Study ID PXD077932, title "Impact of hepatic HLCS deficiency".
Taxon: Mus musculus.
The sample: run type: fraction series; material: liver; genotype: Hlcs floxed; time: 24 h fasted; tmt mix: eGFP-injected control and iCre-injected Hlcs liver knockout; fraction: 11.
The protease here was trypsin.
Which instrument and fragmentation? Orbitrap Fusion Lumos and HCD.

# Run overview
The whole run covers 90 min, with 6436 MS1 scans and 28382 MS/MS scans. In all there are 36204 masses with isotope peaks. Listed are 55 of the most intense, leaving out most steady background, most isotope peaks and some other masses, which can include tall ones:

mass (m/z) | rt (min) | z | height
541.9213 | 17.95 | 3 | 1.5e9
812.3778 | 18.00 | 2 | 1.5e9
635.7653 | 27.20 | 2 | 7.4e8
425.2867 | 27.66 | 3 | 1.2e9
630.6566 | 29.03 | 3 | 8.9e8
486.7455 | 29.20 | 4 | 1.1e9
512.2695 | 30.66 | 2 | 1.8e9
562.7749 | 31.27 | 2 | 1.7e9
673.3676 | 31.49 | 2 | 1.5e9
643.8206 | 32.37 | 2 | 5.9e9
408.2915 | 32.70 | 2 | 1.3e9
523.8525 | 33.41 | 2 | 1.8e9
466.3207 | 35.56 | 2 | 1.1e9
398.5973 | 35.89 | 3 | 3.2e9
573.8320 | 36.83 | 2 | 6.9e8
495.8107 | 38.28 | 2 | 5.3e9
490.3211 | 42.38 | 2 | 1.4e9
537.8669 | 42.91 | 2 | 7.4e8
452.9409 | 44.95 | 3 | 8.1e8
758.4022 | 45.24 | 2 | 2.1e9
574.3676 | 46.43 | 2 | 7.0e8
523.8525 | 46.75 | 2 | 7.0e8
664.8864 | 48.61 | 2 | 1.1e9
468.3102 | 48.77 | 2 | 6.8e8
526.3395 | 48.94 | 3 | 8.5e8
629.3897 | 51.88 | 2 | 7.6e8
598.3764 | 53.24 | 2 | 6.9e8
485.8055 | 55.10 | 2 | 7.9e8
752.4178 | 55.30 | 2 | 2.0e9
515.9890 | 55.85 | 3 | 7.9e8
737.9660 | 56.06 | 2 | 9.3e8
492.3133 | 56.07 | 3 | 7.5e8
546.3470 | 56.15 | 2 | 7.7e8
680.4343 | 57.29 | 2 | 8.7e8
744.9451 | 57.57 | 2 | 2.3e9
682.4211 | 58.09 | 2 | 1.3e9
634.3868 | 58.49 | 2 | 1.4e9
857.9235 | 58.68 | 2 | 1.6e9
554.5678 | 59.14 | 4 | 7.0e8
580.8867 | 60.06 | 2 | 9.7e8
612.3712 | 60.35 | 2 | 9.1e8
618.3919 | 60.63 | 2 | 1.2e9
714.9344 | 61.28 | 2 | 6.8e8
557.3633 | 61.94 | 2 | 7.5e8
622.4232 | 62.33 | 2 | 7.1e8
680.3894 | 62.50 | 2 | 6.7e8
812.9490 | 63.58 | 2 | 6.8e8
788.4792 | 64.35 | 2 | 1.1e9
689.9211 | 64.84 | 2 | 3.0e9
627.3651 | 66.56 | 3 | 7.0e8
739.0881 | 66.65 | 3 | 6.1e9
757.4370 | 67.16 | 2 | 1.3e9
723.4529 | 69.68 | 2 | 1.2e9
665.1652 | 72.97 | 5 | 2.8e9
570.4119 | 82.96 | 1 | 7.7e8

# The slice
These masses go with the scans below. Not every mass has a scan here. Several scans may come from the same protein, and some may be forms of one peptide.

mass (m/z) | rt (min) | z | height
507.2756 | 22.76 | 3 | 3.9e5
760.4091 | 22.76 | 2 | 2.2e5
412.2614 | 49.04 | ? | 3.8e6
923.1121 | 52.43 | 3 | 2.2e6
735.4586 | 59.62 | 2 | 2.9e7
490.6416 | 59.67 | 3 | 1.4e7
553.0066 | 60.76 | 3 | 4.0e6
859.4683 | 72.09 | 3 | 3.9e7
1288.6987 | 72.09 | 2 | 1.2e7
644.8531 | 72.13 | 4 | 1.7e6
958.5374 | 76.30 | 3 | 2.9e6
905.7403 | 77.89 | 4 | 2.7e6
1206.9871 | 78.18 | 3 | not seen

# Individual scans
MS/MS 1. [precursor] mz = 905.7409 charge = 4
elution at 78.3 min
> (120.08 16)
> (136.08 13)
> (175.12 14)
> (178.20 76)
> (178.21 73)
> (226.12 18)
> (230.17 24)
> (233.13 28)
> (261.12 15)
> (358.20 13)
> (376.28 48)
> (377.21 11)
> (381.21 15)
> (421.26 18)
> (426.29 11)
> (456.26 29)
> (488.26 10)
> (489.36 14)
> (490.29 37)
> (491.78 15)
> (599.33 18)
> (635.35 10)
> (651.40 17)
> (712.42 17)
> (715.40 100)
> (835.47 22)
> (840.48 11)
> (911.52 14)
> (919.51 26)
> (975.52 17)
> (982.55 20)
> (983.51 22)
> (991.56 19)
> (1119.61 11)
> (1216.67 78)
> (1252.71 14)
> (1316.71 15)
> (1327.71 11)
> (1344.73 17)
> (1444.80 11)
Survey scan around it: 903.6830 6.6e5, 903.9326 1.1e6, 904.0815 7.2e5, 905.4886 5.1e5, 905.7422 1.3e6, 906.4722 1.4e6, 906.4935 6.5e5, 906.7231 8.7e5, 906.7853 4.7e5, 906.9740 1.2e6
What it could be:
#1 [+229.1629]-M[+15.9949]LPQPYLLDPSITLGQYVQPQGVTVVDFVR as its M+1 isotope [85%]
Annotated peaks:
  715.40 b4
  1216.67 y11
  490.29 b2
  233.13 int(PY-CO)
  230.17 intact tag
  835.47 y7
  991.56 y9
  226.12 int(PQ)
  421.26 y3
  651.40 b4-CH4SO
  1344.73 y12
  975.52 b6
  120.08 imm. F
  1316.71 b9
  261.12 int(PY)
  1252.71 b9-CH4SO
  175.12 y1
  911.52 b6-CH4SO
  136.08 imm. Y
  377.21 b1
  1327.71 y12-NH3
  426.29 b2-CH4SO
  1119.61 y10
  635.35 y5

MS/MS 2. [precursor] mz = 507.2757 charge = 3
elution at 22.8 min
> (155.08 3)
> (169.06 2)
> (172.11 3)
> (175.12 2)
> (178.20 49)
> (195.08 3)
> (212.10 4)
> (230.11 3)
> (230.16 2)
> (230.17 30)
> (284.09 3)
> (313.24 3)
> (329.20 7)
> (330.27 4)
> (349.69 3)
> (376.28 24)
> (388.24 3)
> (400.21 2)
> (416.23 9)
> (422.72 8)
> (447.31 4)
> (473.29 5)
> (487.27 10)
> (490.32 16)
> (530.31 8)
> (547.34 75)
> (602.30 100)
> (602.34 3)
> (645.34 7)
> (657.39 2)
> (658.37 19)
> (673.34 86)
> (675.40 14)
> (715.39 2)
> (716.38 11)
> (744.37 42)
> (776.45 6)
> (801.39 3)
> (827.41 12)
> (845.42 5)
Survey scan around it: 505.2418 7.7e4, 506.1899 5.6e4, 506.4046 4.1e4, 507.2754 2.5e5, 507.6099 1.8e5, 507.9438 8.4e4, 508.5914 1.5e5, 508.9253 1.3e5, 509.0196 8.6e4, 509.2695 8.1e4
What it could be:
#1 [+229.1629]-GEADAATQGNK[+229.1629] [99%]
Annotated peaks:
  602.30 b4
  673.34 b5
  547.34 y3
  744.37 b6
  230.17 intact tag
  376.28 y1
  658.37 y4-NH3
  490.32 y2
  675.40 y4
  827.41 b7-H2O
  716.38 a6
  487.27 b3
  416.23 b2
  530.31 y3-NH3
  645.34 a5
  776.45 y5
  473.29 y2-NH3
  845.42 b7
  212.10 int(TQ-H2O)
  230.11 int(TQ)
  388.24 a2
  657.39 y4-H2O

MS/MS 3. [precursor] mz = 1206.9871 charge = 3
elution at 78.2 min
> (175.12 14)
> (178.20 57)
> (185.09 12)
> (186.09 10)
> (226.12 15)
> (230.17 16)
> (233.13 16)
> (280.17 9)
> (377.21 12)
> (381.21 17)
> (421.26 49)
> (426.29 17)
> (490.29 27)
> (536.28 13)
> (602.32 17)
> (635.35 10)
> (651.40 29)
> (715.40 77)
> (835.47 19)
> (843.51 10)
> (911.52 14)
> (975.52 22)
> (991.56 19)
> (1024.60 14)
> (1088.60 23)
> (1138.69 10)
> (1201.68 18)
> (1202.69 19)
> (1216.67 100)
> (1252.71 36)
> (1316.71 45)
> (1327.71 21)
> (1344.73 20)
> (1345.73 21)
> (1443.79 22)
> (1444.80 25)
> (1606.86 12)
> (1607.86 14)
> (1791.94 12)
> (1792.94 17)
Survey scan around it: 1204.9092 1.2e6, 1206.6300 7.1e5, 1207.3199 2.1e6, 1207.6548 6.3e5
What it could be:
#1 [+229.1629]-M[+15.9949]LPQPYLLDPSITLGQYVQPQGVTVVDFVR [99%]
Annotated peaks:
  1216.67 y11
  715.40 b4
  421.26 y3
  1316.71 b9
  1252.71 b9-CH4SO
  651.40 b4-CH4SO
  490.29 b2
  1444.80 y13 isotope
  1088.60 b7
  975.52 b6
  1443.79 y13
  1345.73 y12 isotope
  1327.71 y12-NH3
  1344.73 y12
  835.47 y7
  1202.69 b8 isotope
  991.56 y9
  1201.68 b8
  426.29 b2-CH4SO
  1792.94 y16 isotope
  602.32 int(PYLLD)
  230.17 intact tag
  226.12 int(PQ)
  1024.60 b7-CH4SO
  1607.86 y14 isotope
  175.12 y1
  911.52 b6-CH4SO
  536.28 y4
  377.21 b1
  1606.86 y14
  1791.94 y16
  185.09 int(PS)
  635.35 y5
  186.09 int(GQ)

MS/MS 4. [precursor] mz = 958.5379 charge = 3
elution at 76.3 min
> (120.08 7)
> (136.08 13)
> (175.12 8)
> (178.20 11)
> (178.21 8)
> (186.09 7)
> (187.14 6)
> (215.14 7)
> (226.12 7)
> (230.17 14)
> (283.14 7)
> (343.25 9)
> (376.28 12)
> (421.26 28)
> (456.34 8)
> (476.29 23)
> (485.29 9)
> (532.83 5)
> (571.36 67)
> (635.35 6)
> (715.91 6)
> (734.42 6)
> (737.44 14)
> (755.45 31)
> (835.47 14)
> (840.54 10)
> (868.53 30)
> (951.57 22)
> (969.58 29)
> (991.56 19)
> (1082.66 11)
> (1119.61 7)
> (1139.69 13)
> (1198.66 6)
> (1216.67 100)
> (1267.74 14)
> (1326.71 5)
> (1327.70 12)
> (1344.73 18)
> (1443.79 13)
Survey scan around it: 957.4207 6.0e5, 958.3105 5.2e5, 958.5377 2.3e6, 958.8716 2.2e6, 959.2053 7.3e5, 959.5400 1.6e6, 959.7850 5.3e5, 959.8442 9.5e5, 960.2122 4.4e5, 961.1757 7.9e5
Compared with scan 3, this peptide measures about 745.35 Da lighter. The peaks in common include that scan's y1, y3, y5, y7, y9, y11, y12 and y13. Shifted by that mass: scan 3's b7 to 343.25 (b1 here), b8 to 456.34 (b2 here), b9 to 571.36 (b3 here).
What it could be:
#1 [+229.1629]-LLDPSITLGQYVQPQGVTVVDFVR [99%]
Annotated peaks:
  1216.67 y11
  571.36 b3
  755.45 b5
  868.53 b6
  969.58 b7
  421.26 y3
  951.57 b7-H2O
  991.56 y9
  1344.73 y12
  835.47 y7
  230.17 intact tag
  737.44 b5-H2O
  1267.74 b10
  1139.69 b9
  136.08 imm. Y
  1443.79 y13
  1327.70 y12-NH3
  1082.66 b8
  840.54 a6
  343.25 b1
  175.12 y1
  456.34 b2
  1119.61 y10
  215.14 int(IT)
  186.09 int(GQ)
  226.12 int(QP)
  120.08 imm. F
  283.14 int(PQG)
  635.35 y5
  734.42 y6
  187.14 int(IT-CO)
  1198.66 y11-H2O
  1326.71 y12-H2O

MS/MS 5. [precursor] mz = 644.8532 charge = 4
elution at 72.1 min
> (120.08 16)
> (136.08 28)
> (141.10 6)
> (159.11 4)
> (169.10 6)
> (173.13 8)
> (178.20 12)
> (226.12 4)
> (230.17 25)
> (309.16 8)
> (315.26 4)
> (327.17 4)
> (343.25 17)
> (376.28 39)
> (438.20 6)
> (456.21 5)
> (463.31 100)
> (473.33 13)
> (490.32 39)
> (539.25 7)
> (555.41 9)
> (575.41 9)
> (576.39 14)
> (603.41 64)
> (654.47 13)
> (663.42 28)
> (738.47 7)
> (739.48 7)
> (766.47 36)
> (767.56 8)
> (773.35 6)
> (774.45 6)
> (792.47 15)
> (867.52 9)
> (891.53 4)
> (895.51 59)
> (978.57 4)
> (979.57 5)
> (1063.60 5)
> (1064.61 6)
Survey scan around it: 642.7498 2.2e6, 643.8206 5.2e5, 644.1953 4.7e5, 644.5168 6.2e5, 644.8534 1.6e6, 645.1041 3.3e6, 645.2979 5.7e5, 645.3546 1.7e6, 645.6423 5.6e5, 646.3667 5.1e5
What it could be:
#1 [+229.1629]-LFLYEPAGTETFSVESISK[+229.1629] [99%]
Annotated peaks:
  463.31 y2
  603.41 b3
  895.51 b5
  490.32 b2
  376.28 y1
  766.47 b4
  136.08 imm. Y
  663.42 y4
  230.17 intact tag
  343.25 b1
  120.08 imm. F
  792.47 y5
  576.39 y3
  867.52 a5
  575.41 a3
  738.47 a4
  169.10 int(PA)
  774.45 y5-H2O
  1064.61 b7 isotope
  141.10 int(PA-CO)
  1063.60 b7
  979.57 y7 isotope
  456.21 int(PAGTE)
  978.57 y7
  315.26 a1
  226.12 int(PAG)
  891.53 y6
  327.17 int(PAGT)

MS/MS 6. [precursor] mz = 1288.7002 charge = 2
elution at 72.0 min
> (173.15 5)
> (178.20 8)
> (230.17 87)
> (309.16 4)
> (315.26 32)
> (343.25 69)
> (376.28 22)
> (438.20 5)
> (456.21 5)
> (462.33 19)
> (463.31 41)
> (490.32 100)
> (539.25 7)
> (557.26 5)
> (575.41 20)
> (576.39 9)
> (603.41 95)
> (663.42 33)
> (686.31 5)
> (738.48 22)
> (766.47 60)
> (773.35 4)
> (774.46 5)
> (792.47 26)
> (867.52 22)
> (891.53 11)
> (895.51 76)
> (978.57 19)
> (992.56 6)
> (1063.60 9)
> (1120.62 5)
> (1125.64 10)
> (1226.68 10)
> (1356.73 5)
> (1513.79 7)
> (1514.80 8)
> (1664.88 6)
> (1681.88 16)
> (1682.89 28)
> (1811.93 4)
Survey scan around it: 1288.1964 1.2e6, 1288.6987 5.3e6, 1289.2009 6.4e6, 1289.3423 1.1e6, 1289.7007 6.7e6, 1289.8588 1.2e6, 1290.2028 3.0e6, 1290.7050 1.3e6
The same neutral mass as scan 5, in a different charge state and at about the same time. The peaks in common include scan 5's b7, y1, y2, y3, y4, y5, y6 and y7.
What it could be:
#1 [+229.1629]-LFLYEPAGTETFSVESISK[+229.1629] [99%]
Annotated peaks:
  490.32 b2
  603.41 b3
  230.17 intact tag
  895.51 b5
  343.25 b1
  766.47 b4
  463.31 y2
  663.42 y4
  315.26 a1
  1682.89 y14 isotope
  792.47 y5
  867.52 a5
  376.28 y1
  738.48 a4
  575.41 a3
  978.57 y7
  462.33 a2
  1681.88 y14
  891.53 y6
  1226.68 y9
  1125.64 y8
  576.39 y3
  1063.60 b7
  1514.80 y12 isotope
  1513.79 y12
  992.56 b6
  1120.62 b8
  456.21 int(PAGTE)
  774.46 y5-H2O
  557.26 int(PAGTET)

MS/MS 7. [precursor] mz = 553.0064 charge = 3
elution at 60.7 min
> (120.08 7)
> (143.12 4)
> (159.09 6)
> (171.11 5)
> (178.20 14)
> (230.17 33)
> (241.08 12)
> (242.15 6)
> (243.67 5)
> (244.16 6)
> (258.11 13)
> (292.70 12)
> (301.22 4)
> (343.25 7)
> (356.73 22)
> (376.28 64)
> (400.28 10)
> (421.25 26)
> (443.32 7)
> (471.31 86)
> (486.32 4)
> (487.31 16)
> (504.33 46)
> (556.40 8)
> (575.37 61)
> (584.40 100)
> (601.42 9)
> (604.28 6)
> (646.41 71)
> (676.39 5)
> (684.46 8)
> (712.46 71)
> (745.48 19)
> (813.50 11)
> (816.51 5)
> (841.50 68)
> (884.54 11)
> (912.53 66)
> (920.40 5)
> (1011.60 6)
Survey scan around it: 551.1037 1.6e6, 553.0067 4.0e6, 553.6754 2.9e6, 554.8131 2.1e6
What it could be:
#1 [+229.1629]-LGALQEAVAAQK[+229.1629] [99%]
Annotated peaks:
  584.40 b4
  471.31 b3
  712.46 b5
  646.41 y4
  841.50 b6
  912.53 b7
  376.28 y1
  575.37 y3
  504.33 y2
  230.17 intact tag
  745.48 y5
  487.31 y2-NH3
  258.11 int(QE)
  813.50 a6
  884.54 a7
  400.28 b2
  556.40 a4
  684.46 a5
  443.32 a3
  343.25 b1
  1011.60 b8
  242.15 int(LQ)
  244.16 y2-NH3^2+
  171.11 int(AV)
  816.51 y6
  143.12 int(AV-CO)
  486.32 y2-H2O

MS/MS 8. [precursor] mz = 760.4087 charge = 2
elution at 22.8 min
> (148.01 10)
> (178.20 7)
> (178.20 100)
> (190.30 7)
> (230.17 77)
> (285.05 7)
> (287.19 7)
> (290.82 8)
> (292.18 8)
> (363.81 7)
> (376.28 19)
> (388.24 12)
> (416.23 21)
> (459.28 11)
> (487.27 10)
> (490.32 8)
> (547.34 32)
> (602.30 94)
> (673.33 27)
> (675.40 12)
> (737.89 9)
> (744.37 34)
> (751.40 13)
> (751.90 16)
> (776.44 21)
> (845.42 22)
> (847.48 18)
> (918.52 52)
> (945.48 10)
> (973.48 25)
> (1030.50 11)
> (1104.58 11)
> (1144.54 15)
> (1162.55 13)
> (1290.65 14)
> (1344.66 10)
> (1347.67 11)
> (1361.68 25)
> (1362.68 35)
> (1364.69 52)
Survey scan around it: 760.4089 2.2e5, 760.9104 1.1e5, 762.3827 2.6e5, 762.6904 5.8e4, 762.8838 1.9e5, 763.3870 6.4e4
Same neutral mass as scan 2, in a different charge state and at about the same time. Recurring here: scan 2's b5, b6, b7, y1, y2, y3, y4 and y5.
What it could be:
#1 [+229.1629]-GEADAATQGNK[+229.1629] [99%]
Annotated peaks:
  602.30 b4
  230.17 intact tag
  918.52 y7
  744.37 b6
  547.34 y3
  673.33 b5
  973.48 b8
  845.42 b7
  416.23 b2
  776.44 y5
  376.28 y1
  847.48 y6
  751.90 precursor-NH3^2+
  1144.54 b10
  751.40 precursor-H2O^2+
  675.40 y4
  388.24 a2
  459.28 a3
  1030.50 b9
  1104.58 y9
  945.48 a8
  487.27 b3
  490.32 y2
  287.19 b1

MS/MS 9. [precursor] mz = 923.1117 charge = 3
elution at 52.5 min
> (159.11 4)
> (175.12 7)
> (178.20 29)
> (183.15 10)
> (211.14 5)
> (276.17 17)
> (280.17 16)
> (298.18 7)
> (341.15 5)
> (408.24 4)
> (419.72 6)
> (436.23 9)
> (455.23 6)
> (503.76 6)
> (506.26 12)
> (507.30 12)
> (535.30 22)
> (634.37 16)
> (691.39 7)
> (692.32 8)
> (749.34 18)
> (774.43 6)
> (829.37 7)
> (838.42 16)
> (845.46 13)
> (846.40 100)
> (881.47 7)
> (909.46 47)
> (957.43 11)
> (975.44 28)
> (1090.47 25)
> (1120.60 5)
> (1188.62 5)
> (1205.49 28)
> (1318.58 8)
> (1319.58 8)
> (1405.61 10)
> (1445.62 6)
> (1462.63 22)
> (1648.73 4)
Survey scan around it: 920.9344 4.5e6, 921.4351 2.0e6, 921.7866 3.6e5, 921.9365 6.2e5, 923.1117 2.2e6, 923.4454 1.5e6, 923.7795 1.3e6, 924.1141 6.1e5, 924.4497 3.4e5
What it could be:
#1 LGQHVVGM[+15.9949]APLSVGSLDDEPGGETETR [99%]
Annotated peaks:
  846.40 y8
  909.46 b9
  975.44 y9
  1205.49 y11
  1090.47 y10
  1462.63 y14
  535.30 b5
  749.34 y7
  276.17 y2
  634.37 b6
  838.42 b8
  280.17 int(PLS-H2O)
  845.46 b9-CH4SO
  506.26 y4
  507.30 a5
  957.43 y9-H2O
  183.15 int(PL-CO)
  1405.61 y13
  436.23 b4
  1319.58 y12 isotope
  692.32 y6
  1318.58 y12
  691.39 b7
  175.12 y1
  829.37 y8-NH3
  298.18 int(PLS)
  881.47 a9
  774.43 b8-CH4SO
  419.72 b8^2+
  455.23 b9^2+
  503.76 b10^2+
  341.15 int(EPGG)
  1188.62 b12-H2O
  211.14 int(PL)
  408.24 a4
  1648.73 y16

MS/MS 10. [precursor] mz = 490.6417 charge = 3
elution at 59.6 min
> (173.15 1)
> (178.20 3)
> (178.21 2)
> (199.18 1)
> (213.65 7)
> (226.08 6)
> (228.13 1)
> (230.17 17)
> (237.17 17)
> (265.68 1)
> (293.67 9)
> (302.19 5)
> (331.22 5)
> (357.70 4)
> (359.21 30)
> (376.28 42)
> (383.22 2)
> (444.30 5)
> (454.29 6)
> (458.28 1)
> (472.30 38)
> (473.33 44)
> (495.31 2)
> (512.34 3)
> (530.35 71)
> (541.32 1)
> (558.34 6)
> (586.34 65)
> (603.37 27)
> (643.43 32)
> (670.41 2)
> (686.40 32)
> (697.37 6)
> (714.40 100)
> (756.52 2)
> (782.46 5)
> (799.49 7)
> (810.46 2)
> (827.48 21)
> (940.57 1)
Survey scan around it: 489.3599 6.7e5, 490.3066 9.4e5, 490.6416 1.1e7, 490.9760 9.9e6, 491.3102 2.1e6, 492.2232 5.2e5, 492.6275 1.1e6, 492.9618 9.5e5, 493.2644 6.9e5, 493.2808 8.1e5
What it could be:
#1 [+229.1629]-ELNQLLGPK[+229.1629] [99%]
Annotated peaks:
  714.40 b4
  530.35 y3
  586.34 b3
  473.33 y2
  376.28 y1
  472.30 b2
  686.40 a4
  643.43 y4
  359.21 b1
  827.48 b5
  230.17 intact tag
  237.17 y2^2+
  799.49 a5
  558.34 a3
  454.29 b2-H2O
  697.37 b4-NH3
  444.30 a2
  331.22 a1
  512.34 y3-H2O
  810.46 b5-NH3
  756.52 y5
  940.57 b6
  228.13 int(LN)
  265.68 y3^2+

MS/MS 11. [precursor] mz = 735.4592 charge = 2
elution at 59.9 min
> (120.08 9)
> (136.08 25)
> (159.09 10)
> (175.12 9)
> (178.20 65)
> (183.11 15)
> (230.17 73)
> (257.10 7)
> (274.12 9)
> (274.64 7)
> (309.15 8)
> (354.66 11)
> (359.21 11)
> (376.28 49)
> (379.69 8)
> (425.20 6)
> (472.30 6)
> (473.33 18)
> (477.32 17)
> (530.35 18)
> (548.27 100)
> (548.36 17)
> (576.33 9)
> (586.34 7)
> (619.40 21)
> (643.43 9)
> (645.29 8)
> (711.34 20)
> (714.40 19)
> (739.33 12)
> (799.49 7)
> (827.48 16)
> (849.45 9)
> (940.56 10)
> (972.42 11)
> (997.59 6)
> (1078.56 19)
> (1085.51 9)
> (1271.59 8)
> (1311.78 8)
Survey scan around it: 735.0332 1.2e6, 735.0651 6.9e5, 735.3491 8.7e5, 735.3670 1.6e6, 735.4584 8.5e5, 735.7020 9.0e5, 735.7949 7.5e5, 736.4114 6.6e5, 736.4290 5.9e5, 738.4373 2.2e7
Same neutral mass as scan 10, in a different charge state and at about the same time. The peaks in common include scan 10's b3, b4, b5, b6, y1, y2, y3 and y4.
What it could be:
#1 [+229.1629]-ELNQLLGPK[+229.1629] [99%]
Annotated peaks:
  230.17 intact tag
  376.28 y1
  714.40 b4
  473.33 y2
  530.35 y3
  827.48 b5
  359.21 b1
  940.56 b6
  643.43 y4
  799.49 a5
  586.34 b3
  997.59 b7
  472.30 b2

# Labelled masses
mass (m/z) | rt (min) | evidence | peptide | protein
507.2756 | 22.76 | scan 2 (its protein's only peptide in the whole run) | [+229.1629]-GEADAATQGNK[+229.1629] | Rfx5 (rests on one peptide)
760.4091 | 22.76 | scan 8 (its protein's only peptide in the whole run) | [+229.1629]-GEADAATQGNK[+229.1629] | Rfx5 (rests on one peptide)
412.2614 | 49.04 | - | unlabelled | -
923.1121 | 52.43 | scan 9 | LGQHVVGM[+15.9949]APLSVGSLDDEPGGETETR | Tsfm
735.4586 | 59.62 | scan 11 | [+229.1629]-ELNQLLGPK[+229.1629] | Acy3
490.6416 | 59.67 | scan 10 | [+229.1629]-ELNQLLGPK[+229.1629] | Acy3
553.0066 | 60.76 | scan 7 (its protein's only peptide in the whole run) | [+229.1629]-LGALQEAVAAQK[+229.1629] | Clec4f (rests on one peptide)
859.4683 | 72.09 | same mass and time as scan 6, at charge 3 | [+229.1629]-LFLYEPAGTETFSVESISK[+229.1629] | Acy3
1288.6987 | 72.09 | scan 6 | [+229.1629]-LFLYEPAGTETFSVESISK[+229.1629] | Acy3
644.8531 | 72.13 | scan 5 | [+229.1629]-LFLYEPAGTETFSVESISK[+229.1629] | Acy3
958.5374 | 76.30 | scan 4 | [+229.1629]-LLDPSITLGQYVQPQGVTVVDFVR | Tsfm
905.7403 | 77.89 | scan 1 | [+229.1629]-M[+15.9949]LPQPYLLDPSITLGQYVQPQGVTVVDFVR as its M+1 isotope | Tsfm
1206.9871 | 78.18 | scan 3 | [+229.1629]-M[+15.9949]LPQPYLLDPSITLGQYVQPQGVTVVDFVR | Tsfm

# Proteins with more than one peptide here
- Scans 1, 3, 4 and 9: 3 peptides of Elongation factor Ts, mitochondrial (Tsfm, Q9CZR8). These scans cover residues 255-311 of its 324 residues.
- Scans 5, 6, 10 and 11: 2 peptides of N-acyl-aromatic-L-amino acid amidohydrolase (carboxylate-forming) (Acy3, Q91XE4). These scans cover residues 95-103 and 153-171 of its 318 residues.